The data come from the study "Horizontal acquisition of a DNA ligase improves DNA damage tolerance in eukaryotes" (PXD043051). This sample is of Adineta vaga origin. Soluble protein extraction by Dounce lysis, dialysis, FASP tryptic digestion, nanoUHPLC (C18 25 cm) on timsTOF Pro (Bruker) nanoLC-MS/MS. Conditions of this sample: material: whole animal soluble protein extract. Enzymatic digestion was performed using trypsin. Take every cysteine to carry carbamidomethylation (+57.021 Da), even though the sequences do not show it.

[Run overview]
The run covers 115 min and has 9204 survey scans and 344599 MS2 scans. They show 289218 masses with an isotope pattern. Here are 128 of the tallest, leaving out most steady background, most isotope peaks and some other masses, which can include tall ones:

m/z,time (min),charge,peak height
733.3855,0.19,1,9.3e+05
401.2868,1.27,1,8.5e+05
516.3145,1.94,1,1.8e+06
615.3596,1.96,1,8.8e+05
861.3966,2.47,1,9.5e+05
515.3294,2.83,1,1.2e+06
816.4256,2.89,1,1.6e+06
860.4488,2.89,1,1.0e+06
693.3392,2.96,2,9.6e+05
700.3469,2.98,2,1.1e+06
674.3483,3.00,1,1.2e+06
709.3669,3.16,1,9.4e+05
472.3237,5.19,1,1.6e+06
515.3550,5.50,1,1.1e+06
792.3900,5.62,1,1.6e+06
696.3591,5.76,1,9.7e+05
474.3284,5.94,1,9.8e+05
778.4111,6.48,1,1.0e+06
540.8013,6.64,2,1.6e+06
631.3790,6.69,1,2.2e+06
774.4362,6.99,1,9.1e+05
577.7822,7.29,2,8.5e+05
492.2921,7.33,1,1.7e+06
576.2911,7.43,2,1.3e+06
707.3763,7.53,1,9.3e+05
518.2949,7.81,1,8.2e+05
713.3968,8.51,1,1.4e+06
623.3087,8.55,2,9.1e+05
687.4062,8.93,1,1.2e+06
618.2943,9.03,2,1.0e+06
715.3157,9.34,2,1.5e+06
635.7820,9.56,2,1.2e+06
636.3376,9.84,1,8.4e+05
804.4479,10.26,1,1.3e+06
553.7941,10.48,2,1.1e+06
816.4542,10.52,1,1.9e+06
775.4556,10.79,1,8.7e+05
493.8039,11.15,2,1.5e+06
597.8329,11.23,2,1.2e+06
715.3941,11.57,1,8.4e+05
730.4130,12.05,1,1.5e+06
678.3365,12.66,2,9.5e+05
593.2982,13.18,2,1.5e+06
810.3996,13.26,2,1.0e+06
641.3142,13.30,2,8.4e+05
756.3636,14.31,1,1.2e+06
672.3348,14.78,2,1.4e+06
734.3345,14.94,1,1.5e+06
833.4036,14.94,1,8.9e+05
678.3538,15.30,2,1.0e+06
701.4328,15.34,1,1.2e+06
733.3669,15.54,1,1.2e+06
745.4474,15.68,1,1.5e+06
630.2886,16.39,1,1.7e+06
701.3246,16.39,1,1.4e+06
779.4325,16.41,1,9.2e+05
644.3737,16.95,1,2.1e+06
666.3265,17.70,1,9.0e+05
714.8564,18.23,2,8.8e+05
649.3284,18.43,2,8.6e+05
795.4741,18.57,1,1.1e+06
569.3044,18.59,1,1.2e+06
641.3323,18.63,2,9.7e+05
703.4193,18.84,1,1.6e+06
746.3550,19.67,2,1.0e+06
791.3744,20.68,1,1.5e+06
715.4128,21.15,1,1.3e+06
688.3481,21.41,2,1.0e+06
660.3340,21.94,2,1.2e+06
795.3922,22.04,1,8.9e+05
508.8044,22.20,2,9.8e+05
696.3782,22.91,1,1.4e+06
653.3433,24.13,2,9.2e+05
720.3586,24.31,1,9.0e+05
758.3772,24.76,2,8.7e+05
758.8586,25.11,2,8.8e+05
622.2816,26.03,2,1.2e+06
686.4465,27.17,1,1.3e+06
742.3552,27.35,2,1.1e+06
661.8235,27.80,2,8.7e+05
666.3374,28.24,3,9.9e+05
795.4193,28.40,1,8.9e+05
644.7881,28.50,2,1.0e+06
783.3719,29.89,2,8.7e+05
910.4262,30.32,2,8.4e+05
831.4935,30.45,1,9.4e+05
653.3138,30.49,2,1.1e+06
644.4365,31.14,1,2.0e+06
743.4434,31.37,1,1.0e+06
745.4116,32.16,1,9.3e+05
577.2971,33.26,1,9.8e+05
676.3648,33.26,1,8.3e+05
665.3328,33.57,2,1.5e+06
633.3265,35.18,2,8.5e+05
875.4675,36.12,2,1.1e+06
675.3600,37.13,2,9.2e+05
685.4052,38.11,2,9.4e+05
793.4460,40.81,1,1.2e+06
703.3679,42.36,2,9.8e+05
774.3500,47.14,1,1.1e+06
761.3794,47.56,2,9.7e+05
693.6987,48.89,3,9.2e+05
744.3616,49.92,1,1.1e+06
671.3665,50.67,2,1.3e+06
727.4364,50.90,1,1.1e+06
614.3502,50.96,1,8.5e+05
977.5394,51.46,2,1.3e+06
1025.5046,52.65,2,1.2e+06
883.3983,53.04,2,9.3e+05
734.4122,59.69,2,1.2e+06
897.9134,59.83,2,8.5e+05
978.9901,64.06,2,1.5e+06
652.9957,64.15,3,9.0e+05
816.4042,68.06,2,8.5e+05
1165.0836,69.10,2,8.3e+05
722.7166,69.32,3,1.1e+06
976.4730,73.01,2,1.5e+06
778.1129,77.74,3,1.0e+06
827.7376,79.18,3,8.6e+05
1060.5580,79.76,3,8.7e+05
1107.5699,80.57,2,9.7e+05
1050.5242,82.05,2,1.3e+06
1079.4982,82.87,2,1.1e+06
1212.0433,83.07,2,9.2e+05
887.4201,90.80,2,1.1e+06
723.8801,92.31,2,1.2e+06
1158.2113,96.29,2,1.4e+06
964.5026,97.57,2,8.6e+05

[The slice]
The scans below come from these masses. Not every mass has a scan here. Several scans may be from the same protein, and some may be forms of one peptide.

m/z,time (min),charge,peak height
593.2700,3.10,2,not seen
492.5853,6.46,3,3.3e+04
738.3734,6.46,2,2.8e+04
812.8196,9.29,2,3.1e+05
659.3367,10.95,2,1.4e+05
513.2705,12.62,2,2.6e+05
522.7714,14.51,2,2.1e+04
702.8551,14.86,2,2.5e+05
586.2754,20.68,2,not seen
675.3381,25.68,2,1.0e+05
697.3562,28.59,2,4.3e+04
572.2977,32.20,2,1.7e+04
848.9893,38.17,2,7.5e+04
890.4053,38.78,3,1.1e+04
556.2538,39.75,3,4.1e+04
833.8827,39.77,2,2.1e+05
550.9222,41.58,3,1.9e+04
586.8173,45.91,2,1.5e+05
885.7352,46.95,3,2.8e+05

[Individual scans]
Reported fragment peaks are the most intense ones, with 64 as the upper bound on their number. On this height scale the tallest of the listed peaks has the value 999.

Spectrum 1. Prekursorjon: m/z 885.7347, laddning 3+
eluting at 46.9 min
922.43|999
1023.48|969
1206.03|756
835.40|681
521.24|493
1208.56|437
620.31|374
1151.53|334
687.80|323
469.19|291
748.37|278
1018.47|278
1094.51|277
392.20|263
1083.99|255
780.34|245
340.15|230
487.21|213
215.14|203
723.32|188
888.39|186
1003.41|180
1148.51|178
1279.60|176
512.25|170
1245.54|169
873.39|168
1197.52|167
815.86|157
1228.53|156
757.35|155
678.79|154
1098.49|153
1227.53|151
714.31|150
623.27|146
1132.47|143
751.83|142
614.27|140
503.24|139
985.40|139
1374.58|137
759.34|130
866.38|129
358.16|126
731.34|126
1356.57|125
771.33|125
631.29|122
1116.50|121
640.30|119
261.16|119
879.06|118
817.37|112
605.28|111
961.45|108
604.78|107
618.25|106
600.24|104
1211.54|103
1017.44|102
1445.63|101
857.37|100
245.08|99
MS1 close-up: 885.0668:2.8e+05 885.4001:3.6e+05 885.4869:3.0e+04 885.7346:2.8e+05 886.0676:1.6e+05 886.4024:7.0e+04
Assignments: {"261.16": "y2", "392.20": "y3", "521.24": "y4", "620.31": "y5", "748.37": "y6", "835.40": "y7", "922.43": "y8", "1023.48": "y9", "512.25": "y9^2", "1094.51": "y10", "1151.53": "y11", "1208.56": "y12", "604.78": "y12^2", "1279.60": "y13", "640.30": "y13^2", "358.16": "b3", "487.21": "b4", "503.24": "b8^2", "1018.47": "b19^2", "731.34": "y6-NH3", "340.15": "b3-H2O", "469.19": "b4-H2O", "215.14": "a2", "245.08": "internal DE"}
Candidates:
1. EIDEM[Oxidation]KDKLEEAGGATSSQVEMNK (strong, 90%)
Source protein: a variant or close relative of Myosin heavy chain (EDS130_LOCUS17796, A0A814KYG7, Adineta ricciae)

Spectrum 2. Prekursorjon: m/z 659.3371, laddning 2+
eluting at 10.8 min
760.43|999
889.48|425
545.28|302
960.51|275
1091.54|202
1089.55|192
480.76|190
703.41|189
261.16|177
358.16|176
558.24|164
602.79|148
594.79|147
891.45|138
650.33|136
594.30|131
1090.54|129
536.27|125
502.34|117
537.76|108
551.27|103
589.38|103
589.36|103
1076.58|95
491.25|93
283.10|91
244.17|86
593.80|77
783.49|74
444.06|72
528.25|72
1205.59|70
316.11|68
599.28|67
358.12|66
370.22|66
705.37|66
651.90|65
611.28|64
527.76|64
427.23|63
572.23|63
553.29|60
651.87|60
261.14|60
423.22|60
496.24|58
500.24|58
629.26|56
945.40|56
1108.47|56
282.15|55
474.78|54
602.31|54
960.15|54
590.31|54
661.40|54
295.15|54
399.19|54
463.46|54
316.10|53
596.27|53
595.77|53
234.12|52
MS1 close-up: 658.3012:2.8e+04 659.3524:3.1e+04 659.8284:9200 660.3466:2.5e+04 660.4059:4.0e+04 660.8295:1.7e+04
Assignments: {"261.16": "y3", "502.34": "y5", "703.41": "y7", "760.43": "y8", "889.48": "y9", "960.51": "y10", "480.76": "y10^2", "1089.55": "y11", "545.28": "y11^2", "602.79": "y12^2", "358.16": "b3", "558.24": "b5", "536.27": "y11-H2O^2", "650.33": "precursor-H2O^2"}
Candidates:
1. LDEAEGNSLKGGK (very strong, 99%)
Source protein: a variant or close relative of Myosin heavy chain (EDS130_LOCUS17796, A0A814KYG7, Adineta ricciae)

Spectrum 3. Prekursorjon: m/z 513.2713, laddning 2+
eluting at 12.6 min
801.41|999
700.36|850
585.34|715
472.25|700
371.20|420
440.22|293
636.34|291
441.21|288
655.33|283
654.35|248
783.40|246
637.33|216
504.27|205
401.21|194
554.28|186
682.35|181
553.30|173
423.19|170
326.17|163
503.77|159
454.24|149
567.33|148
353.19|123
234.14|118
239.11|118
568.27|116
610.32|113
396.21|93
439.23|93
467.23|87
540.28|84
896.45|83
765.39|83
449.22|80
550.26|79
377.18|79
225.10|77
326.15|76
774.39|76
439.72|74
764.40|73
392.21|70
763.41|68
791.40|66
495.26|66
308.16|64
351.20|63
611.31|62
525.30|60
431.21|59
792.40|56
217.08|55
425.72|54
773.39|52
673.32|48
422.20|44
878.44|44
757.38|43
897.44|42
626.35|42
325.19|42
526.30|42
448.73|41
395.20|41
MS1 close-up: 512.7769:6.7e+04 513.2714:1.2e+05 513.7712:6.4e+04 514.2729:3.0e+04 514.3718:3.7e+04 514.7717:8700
Assignments: {"234.14": "y2", "371.20": "y3", "472.25": "y4", "585.34": "y5", "700.36": "y6", "801.41": "y7", "401.21": "y7^2", "326.17": "b3", "554.28": "b5", "655.33": "b6", "792.40": "b7", "440.22": "b8^2", "353.19": "y3-H2O", "454.24": "y4-H2O", "567.33": "y5-H2O", "682.35": "y6-H2O", "783.40": "y7-H2O", "392.21": "y7-H2O^2", "308.16": "b3-H2O", "423.19": "b4-H2O", "637.33": "b6-H2O", "774.39": "b7-H2O", "431.21": "b8-H2O^2", "504.27": "precursor-H2O^2", "217.08": "internal TD", "225.10": "internal HS", "239.11": "internal TH", "326.15": "internal THS", "439.23": "internal LTHS", "467.23": "internal DLTH"}
Candidates:
1. [Gln->pyro-Glu]-QITDLTHSK (very strong, 99%)
Source protein: a variant or close relative of Myosin heavy chain (EDS130_LOCUS17796, A0A814KYG7, Adineta ricciae)

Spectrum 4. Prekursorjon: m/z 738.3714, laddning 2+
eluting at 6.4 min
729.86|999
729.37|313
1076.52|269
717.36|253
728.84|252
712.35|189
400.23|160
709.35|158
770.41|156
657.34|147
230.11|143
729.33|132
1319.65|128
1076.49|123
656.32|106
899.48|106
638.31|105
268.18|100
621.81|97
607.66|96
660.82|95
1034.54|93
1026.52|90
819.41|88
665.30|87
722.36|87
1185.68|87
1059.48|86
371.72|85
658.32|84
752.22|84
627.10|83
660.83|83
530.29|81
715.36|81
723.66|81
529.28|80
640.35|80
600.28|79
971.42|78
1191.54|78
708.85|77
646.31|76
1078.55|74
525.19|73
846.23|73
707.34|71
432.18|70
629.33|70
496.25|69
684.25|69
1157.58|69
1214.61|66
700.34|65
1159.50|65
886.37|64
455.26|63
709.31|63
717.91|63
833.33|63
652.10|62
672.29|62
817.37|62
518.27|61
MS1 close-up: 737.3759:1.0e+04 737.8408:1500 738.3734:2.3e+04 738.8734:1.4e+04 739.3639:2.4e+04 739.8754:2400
Assignments: {"819.41": "y7", "1076.52": "y9", "1191.54": "y10", "1319.65": "y11", "400.23": "b3", "657.34": "b5", "770.41": "b6", "1026.52": "b8", "1157.58": "b9", "1059.48": "y9-NH3", "268.18": "b2-NH3", "629.33": "a5", "729.37": "precursor-H2O^2", "729.86": "precursor-NH3^2"}
Candidates:
1. RKDQEIQQMSGR (very strong, 99%)
Source protein: a variant or close relative of Myosin heavy chain (EDS130_LOCUS17796, A0A814KYG7, Adineta ricciae)

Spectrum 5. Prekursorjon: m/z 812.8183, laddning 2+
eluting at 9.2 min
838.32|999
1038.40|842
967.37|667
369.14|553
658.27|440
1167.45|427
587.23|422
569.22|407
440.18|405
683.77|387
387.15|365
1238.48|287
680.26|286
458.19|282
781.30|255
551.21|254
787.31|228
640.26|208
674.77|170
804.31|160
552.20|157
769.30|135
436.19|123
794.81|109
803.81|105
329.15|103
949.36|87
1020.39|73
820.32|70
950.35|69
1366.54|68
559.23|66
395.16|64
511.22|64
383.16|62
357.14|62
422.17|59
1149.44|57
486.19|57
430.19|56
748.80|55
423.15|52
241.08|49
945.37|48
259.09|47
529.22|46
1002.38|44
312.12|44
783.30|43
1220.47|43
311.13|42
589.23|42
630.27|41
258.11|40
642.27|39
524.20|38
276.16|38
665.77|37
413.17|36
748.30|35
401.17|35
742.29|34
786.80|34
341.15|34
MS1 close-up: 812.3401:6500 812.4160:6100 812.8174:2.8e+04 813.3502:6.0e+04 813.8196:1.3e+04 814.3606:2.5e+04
Assignments: {"276.16": "y2", "436.19": "y3", "551.21": "y4", "680.26": "y5", "781.30": "y6", "838.32": "y7", "967.37": "y8", "1038.40": "y9", "1167.45": "y10", "1238.48": "y11", "1366.54": "y12", "683.77": "y12^2", "748.30": "y13^2", "259.09": "b2", "387.15": "b3", "458.19": "b4", "587.23": "b5", "658.27": "b6", "787.31": "b7", "945.37": "b9", "820.32": "y7-H2O", "949.36": "y8-H2O", "950.35": "y8-NH3", "1020.39": "y9-H2O", "1149.44": "y10-H2O", "1220.47": "y11-H2O", "674.77": "y12-H2O^2", "241.08": "b2-H2O", "369.14": "b3-H2O", "440.18": "b4-H2O", "569.22": "b5-H2O", "640.26": "b6-H2O", "769.30": "b7-H2O", "430.19": "a4", "559.23": "a5", "630.27": "a6", "803.81": "precursor-H2O^2", "258.11": "internal EQ", "311.13": "internal EQA-H2O", "329.15": "internal EQA", "401.17": "internal AEAE", "748.80": "y13^2 M+1", "804.31": "precursor-H2O^2 M+1"}
Candidates:
1. EEQAEAEGTEDCEK (very strong, 99%)
Source protein: a variant or close relative of Myosin heavy chain (EDS130_LOCUS17796, A0A814KYG7, Adineta ricciae)

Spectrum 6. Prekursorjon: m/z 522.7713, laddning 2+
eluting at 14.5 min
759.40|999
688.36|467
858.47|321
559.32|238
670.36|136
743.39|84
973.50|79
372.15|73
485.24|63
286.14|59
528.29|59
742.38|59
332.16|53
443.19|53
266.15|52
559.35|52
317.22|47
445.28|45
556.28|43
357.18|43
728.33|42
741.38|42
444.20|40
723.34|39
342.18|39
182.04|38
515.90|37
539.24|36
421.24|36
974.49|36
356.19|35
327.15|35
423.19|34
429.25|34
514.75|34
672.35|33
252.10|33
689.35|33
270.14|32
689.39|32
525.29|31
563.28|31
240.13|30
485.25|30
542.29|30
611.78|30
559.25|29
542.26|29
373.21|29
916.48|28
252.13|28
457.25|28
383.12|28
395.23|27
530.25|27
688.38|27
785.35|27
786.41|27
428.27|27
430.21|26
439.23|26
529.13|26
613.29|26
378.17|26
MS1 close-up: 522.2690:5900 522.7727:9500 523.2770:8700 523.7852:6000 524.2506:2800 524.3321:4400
Assignments: {"317.22": "y3", "445.28": "y4", "559.32": "y5", "688.36": "y6", "759.40": "y7", "858.47": "y8", "973.50": "y9", "286.14": "b3", "357.18": "b4", "728.33": "b7", "542.29": "y5-NH3", "670.36": "y6-H2O", "741.38": "y7-H2O", "742.38": "y7-NH3", "356.19": "internal NQL", "372.15": "internal ENQ", "443.19": "internal AENQ", "485.24": "internal ENQL"}
Candidates:
1. ADVAENQLGK (very strong, 99%)
Source protein: a variant or close relative of Myosin heavy chain (EDS130_LOCUS17796, A0A814KYG7, Adineta ricciae)

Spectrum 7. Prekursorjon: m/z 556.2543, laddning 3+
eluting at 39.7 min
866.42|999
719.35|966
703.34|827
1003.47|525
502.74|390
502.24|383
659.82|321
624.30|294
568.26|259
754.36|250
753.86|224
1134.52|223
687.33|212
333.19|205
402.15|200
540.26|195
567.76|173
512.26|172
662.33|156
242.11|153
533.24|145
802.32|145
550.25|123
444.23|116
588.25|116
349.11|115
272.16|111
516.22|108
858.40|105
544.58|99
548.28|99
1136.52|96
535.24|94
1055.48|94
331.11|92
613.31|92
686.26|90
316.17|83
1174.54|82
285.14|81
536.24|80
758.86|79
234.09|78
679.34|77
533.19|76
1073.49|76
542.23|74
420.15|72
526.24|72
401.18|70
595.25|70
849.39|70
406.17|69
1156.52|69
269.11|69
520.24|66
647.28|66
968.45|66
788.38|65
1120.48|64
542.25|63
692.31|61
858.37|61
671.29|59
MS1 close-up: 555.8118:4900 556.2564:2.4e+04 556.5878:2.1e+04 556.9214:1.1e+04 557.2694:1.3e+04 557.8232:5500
Assignments: {"333.19": "y2", "548.28": "y4", "662.33": "y5", "719.35": "y6", "866.42": "y7", "1003.47": "y8", "502.24": "y8^2", "1134.52": "y9", "567.76": "y9^2", "624.30": "y10^2", "659.82": "y11^2", "703.34": "y12^2", "753.86": "y13^2", "349.11": "b3", "420.15": "b4", "533.24": "b5", "401.18": "b7^2", "316.17": "y2-NH3", "444.23": "y3-NH3", "849.39": "y7-NH3", "331.11": "b3-H2O", "402.15": "b4-H2O", "595.25": "b11-NH3^2", "234.09": "a2", "550.25": "precursor-H2O^3", "269.11": "internal MH", "272.16": "internal SAI", "285.14": "internal HF", "406.17": "internal FGNS", "516.22": "internal NSQW", "502.74": "y8^2 M+1", "754.36": "y13^2 M+1"}
Candidates:
1. CTSAIMHFGNSQWK (very strong, 99%)
Source protein: a variant or close relative of Myosin heavy chain (EDS130_LOCUS17796, A0A814KYG7, Adineta ricciae)

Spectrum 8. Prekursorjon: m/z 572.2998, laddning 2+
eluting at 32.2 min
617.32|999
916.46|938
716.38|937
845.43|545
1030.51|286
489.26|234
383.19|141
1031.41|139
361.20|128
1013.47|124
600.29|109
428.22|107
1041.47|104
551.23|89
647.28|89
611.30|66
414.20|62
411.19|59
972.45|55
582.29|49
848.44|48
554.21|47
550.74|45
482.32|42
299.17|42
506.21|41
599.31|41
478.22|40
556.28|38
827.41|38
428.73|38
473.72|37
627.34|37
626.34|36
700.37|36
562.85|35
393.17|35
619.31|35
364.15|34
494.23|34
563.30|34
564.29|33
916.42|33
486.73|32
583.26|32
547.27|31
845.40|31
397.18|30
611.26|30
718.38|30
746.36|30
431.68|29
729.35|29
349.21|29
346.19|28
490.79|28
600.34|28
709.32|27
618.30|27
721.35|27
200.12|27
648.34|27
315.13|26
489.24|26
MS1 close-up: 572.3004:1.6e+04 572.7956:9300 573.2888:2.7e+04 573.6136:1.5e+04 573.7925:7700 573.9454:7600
Assignments: {"361.20": "y2", "489.26": "y3", "617.32": "y4", "716.38": "y5", "845.43": "y6", "916.46": "y7", "1030.51": "y8", "299.17": "b3", "428.22": "b4", "599.31": "y4-H2O", "600.29": "y4-NH3", "827.41": "y6-H2O", "1013.47": "y8-NH3", "411.19": "b4-NH3", "563.30": "precursor-H2O^2", "315.13": "internal NAE"}
Candidates:
1. LNAEVQQWR (very strong, 99%)
Source protein: a variant or close relative of Myosin heavy chain (EDS130_LOCUS17796, A0A814KYG7, Adineta ricciae)

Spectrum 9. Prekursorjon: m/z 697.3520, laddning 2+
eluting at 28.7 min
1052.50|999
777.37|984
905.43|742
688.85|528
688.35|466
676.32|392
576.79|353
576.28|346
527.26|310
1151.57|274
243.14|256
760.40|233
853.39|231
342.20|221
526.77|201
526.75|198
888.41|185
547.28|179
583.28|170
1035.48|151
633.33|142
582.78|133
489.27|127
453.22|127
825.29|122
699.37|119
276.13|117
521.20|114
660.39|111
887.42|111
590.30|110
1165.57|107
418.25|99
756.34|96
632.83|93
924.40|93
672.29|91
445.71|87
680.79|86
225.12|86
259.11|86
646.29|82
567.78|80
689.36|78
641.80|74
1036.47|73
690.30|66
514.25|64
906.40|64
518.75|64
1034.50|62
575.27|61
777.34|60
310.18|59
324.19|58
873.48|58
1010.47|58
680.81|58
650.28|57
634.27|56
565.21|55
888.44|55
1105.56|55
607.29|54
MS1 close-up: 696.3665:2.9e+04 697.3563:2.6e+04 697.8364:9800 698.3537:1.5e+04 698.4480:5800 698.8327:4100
Assignments: {"418.25": "y3", "547.28": "y4", "676.32": "y5", "777.37": "y6", "905.43": "y7", "453.22": "y7^2", "1052.50": "y8", "526.75": "y8^2", "1151.57": "y9", "576.28": "y9^2", "632.83": "y10^2", "243.14": "b2", "342.20": "b3", "489.27": "b4", "887.42": "y7-H2O", "888.41": "y7-NH3", "1034.50": "y8-H2O", "1035.48": "y8-NH3", "567.78": "y9-NH3^2", "225.12": "b2-H2O", "324.19": "b3-H2O", "688.35": "precursor-H2O^2", "688.85": "precursor-NH3^2", "276.13": "internal FQ", "576.79": "y9^2 M+1", "633.33": "y10^2 M+1"}
Candidates:
1. ELVFQTEEDRK (very strong, 99%)
Source protein: a variant or close relative of Myosin heavy chain (EDS130_LOCUS17796, A0A814KYG7, Adineta ricciae)

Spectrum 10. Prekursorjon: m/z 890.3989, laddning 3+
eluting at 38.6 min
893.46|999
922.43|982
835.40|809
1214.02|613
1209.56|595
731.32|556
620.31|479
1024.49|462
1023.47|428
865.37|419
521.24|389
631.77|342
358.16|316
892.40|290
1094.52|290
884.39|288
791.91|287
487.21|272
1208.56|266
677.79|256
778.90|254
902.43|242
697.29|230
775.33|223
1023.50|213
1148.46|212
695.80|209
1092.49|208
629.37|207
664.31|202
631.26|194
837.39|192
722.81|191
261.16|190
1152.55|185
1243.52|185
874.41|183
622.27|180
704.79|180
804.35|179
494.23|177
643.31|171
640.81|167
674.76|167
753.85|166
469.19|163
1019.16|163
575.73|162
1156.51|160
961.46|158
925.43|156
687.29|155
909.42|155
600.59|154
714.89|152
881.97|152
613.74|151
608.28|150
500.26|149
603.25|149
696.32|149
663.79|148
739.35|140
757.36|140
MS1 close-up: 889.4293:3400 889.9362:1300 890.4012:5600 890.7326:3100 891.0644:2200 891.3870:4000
Assignments: {"261.16": "y2", "521.24": "y4", "620.31": "y5", "835.40": "y7", "922.43": "y8", "1023.47": "y9", "1094.52": "y10", "1208.56": "y12", "961.46": "y18^2", "1156.51": "y21^2", "1214.02": "y22^2", "358.16": "b3", "487.21": "b4", "631.26": "b10^2", "695.80": "b11^2", "731.32": "b12^2", "696.32": "y14-NH3^2", "469.19": "b4-H2O", "1243.52": "b10-H2O", "622.27": "b10-H2O^2", "687.29": "b11-NH3^2", "722.81": "b12-NH3^2", "865.37": "b16-H2O^2", "884.39": "precursor-H2O^3", "1024.49": "y9 M+1"}
Candidates:
1. ELDEM[Oxidation]NDRLEEAGGATSSQVEMNK (weak, 50%)
2. EIDEM[Oxidation]NDRLEEAGGATSSQVEMNK (weak, 50%)
The sequence fits with Ile and with Leu.
Source protein: a variant or close relative of Myosin heavy chain (EDS130_LOCUS17796, A0A814KYG7, Adineta ricciae)

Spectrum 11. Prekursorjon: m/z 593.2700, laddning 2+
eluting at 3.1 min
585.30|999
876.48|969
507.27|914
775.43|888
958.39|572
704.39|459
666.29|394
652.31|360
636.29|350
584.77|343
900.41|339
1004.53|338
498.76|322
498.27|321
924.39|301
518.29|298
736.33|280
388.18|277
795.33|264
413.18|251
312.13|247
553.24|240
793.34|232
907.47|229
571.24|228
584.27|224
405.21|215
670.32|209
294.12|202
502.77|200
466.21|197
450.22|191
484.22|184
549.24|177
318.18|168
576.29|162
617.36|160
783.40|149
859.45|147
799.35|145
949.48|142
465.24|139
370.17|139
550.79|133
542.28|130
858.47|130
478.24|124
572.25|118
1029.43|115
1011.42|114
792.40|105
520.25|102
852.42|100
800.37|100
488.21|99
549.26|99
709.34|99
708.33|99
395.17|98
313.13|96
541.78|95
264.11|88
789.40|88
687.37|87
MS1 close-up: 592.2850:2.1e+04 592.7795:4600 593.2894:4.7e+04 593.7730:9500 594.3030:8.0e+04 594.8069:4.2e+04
Assignments: {"450.22": "y4", "666.29": "y6", "795.33": "y7", "520.25": "b4", "736.33": "b6", "793.34": "b7", "924.39": "b8", "1011.42": "b9", "708.33": "a6", "584.27": "precursor-H2O^2"}
Candidates:
1. SRFESEGMSR (very strong, 99%)
Source protein: a variant or close relative of Myosin heavy chain (EDS130_LOCUS17796, A0A814KYG7, Adineta ricciae)

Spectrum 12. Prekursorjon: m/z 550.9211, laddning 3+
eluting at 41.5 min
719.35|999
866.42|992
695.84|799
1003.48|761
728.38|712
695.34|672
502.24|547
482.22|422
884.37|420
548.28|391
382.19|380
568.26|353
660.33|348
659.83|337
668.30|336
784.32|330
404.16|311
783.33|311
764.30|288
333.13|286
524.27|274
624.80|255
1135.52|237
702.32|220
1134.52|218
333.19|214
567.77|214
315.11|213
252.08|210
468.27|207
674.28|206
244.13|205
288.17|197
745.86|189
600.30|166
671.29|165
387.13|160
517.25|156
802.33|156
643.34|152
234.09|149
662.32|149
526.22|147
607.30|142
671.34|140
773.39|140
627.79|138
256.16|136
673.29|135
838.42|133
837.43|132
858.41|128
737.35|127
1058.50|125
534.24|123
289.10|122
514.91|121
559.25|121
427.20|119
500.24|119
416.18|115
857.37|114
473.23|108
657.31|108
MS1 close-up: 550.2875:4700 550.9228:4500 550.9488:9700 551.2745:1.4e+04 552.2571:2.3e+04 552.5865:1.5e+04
Assignments: {"333.19": "y2", "548.28": "y4", "662.32": "y5", "719.35": "y6", "866.42": "y7", "1003.48": "y8", "502.24": "y8^2", "1134.52": "y9", "567.77": "y9^2", "659.83": "y11^2", "695.34": "y12^2", "745.86": "y13^2", "333.13": "b3", "404.16": "b4", "517.25": "b5", "702.32": "y6-NH3", "559.25": "y9-NH3^2", "737.35": "y13-NH3^2", "315.11": "b3-H2O", "234.09": "a2", "244.13": "internal TAA", "256.16": "internal AAI", "382.19": "internal IMH", "416.18": "internal MHF", "660.33": "y11^2 M+1", "695.84": "y12^2 M+1", "1135.52": "y9 M+1"}
Candidates:
1. CTAAIMHFGNSQWK (very strong, 99%)
Source protein: a variant or close relative of Myosin heavy chain (EDS130_LOCUS17796, A0A814KYG7, Adineta ricciae)

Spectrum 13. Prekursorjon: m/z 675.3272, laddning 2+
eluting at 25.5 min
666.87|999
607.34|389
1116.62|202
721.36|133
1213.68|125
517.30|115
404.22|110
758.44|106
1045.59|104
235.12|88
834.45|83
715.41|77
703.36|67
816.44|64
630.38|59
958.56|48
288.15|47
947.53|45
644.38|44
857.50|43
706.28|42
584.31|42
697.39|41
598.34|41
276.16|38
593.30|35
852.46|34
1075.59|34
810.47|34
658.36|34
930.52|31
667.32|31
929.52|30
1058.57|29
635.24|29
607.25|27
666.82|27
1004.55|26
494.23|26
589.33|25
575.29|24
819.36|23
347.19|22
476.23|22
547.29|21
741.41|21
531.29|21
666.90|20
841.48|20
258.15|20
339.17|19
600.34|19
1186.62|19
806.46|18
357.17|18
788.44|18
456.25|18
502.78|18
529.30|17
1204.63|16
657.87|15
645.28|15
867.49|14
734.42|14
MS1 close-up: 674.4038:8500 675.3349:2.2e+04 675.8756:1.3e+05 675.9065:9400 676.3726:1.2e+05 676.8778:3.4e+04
Assignments: {"531.29": "y4", "644.38": "y5", "715.41": "y6", "852.46": "y7", "635.24": "b5", "706.28": "b6", "819.36": "b7", "697.39": "y6-H2O", "834.45": "y7-H2O", "607.25": "a5", "666.82": "precursor-NH3^2", "667.32": "precursor-NH3^2 M+1"}
Candidates:
1. [Gln->pyro-Glu]-QEQEHALQVER (strong, 90%)
Source protein: a variant or close relative of Myosin heavy chain (EDS130_LOCUS17796, A0A814KYG7, Adineta ricciae)

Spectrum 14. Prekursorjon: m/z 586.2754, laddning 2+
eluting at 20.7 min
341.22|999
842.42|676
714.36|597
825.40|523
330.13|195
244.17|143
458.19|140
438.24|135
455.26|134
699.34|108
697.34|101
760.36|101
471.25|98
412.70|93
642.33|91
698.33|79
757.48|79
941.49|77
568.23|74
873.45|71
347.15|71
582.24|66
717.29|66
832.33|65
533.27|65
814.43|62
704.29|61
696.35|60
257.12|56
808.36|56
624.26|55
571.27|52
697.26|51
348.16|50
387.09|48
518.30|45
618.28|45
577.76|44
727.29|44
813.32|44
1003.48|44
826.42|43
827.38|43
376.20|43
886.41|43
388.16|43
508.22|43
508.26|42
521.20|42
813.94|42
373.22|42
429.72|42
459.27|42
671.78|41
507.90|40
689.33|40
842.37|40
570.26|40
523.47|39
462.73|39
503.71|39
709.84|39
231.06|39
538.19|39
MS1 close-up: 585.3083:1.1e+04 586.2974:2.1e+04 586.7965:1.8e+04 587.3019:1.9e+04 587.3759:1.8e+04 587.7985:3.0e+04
Assignments: {"244.17": "y2", "341.22": "y3", "455.26": "y4", "714.36": "y6", "842.42": "y7", "941.49": "y8", "471.25": "y8^2", "231.06": "b2", "330.13": "b3", "458.19": "b4", "717.29": "b6", "438.24": "y4-NH3", "697.34": "y6-NH3", "825.40": "y7-NH3", "462.73": "y8-NH3^2", "568.23": "b5-H2O", "813.32": "b7-H2O", "577.76": "precursor-NH3^2", "257.12": "internal QQ"}
Candidates:
1. DDVQQMNPPK (very strong, 99%)
Source protein: a variant or close relative of Myosin heavy chain (EDS130_LOCUS17796, A0A814KYG7, Adineta ricciae)

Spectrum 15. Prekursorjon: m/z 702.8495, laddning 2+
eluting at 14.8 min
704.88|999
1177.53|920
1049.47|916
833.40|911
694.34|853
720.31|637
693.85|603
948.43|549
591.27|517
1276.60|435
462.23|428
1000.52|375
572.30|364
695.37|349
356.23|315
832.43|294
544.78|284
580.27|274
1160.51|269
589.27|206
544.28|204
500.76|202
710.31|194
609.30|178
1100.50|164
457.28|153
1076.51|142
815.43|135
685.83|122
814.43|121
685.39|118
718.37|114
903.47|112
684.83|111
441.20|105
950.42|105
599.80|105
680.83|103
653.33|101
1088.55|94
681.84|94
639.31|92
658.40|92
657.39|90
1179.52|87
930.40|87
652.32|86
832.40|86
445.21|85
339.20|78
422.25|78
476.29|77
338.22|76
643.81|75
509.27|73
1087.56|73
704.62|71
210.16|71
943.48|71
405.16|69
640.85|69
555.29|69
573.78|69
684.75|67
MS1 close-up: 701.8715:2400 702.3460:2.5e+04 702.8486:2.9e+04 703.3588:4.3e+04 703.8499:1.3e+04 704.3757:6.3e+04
Assignments: {"462.23": "y4", "591.27": "y5", "720.31": "y6", "833.40": "y7", "948.43": "y8", "1049.47": "y9", "1177.53": "y10", "589.27": "y10^2", "1276.60": "y11", "356.23": "b3", "457.28": "b4", "572.30": "b5", "685.39": "b6", "814.43": "b7", "943.48": "b8", "445.21": "y4-NH3", "1160.51": "y10-NH3", "580.27": "y10-H2O^2", "210.16": "b2-H2O", "338.22": "b3-H2O", "339.20": "b3-NH3", "657.39": "a6", "693.85": "precursor-H2O^2", "694.34": "precursor-NH3^2"}
Candidates:
1. KVQTDLEESAER (very strong, 99%)
Source protein: a variant or close relative of Myosin heavy chain (EDS130_LOCUS17796, A0A814KYG7, Adineta ricciae)

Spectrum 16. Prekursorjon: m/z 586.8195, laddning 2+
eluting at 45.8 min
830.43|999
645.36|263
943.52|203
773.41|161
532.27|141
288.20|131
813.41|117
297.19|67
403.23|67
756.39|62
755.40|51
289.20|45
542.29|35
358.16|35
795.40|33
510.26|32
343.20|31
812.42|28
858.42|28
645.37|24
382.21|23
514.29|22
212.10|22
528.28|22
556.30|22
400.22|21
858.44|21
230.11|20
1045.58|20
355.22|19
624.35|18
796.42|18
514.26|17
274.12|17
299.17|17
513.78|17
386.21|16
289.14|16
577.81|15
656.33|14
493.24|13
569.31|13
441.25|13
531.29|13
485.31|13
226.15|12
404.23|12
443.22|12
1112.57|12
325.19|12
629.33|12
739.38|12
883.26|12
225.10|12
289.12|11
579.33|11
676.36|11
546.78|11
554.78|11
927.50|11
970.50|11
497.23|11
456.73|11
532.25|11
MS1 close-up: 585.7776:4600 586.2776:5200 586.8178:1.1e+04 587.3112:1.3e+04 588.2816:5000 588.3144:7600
Assignments: {"288.20": "y2", "403.23": "y3", "532.27": "y4", "645.36": "y5", "773.41": "y6", "830.43": "y7", "943.52": "y8", "230.11": "b3", "343.20": "b4", "400.22": "b5", "528.28": "b6", "386.21": "y3-NH3", "514.26": "y4-H2O", "755.40": "y6-H2O", "756.39": "y6-NH3", "812.42": "y7-H2O", "813.41": "y7-NH3", "513.78": "y9-H2O^2", "542.29": "y10-H2O^2", "212.10": "b3-H2O", "325.19": "b4-H2O", "382.21": "b5-H2O", "510.26": "b6-H2O", "577.81": "precursor-H2O^2", "299.17": "internal LGQ", "358.16": "internal LED"}
Candidates:
1. AGTLGQLEDLR (very strong, 99%)
Source protein: a variant or close relative of Myosin heavy chain (EDS130_LOCUS17796, A0A814KYG7, Adineta ricciae)

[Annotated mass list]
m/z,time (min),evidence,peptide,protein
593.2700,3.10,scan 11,SRFESEGMSR,a variant or close relative of Myosin heavy chain (A0A814KYG7)
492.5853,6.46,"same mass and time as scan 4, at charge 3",RKDQEIQQMSGR,a variant or close relative of Myosin heavy chain (A0A814KYG7)
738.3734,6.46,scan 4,RKDQEIQQMSGR,a variant or close relative of Myosin heavy chain (A0A814KYG7)
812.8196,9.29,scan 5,EEQAEAEGTEDCEK,a variant or close relative of Myosin heavy chain (A0A814KYG7)
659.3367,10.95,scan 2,LDEAEGNSLKGGK,a variant or close relative of Myosin heavy chain (A0A814KYG7)
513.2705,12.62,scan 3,[Gln->pyro-Glu]-QITDLTHSK,a variant or close relative of Myosin heavy chain (A0A814KYG7)
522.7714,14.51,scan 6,ADVAENQLGK,a variant or close relative of Myosin heavy chain (A0A814KYG7)
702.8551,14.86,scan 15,KVQTDLEESAER,a variant or close relative of Myosin heavy chain (A0A814KYG7)
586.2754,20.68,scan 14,DDVQQMNPPK,a variant or close relative of Myosin heavy chain (A0A814KYG7)
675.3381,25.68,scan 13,[Gln->pyro-Glu]-QEQEHALQVER,a variant or close relative of Myosin heavy chain (A0A814KYG7)
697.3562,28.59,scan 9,ELVFQTEEDRK,a variant or close relative of Myosin heavy chain (A0A814KYG7)
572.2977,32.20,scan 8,LNAEVQQWR,a variant or close relative of Myosin heavy chain (A0A814KYG7)
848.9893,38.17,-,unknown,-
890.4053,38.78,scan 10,ELDEM[Oxidation]NDRLEEAGGATSSQVEMNK (I or L uncertain),a variant or close relative of Myosin heavy chain (A0A814KYG7)
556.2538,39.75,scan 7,CTSAIMHFGNSQWK,a variant or close relative of Myosin heavy chain (A0A814KYG7)
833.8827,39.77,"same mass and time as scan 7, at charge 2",CTSAIMHFGNSQWK,a variant or close relative of Myosin heavy chain (A0A814KYG7)
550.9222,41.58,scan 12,CTAAIMHFGNSQWK,a variant or close relative of Myosin heavy chain (A0A814KYG7)
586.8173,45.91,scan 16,AGTLGQLEDLR,a variant or close relative of Myosin heavy chain (A0A814KYG7)
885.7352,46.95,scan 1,EIDEM[Oxidation]KDKLEEAGGATSSQVEMNK,a variant or close relative of Myosin heavy chain (A0A814KYG7)

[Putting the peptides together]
- Scans 1, 2, 3, 4, 5, 6, 7, 8, 9, 10, 11, 12, 13, 14, 15 and 16: 16 peptides of Myosin heavy chain (EDS130_LOCUS17796, A0A814KYG7, Adineta ricciae) or of its close relatives.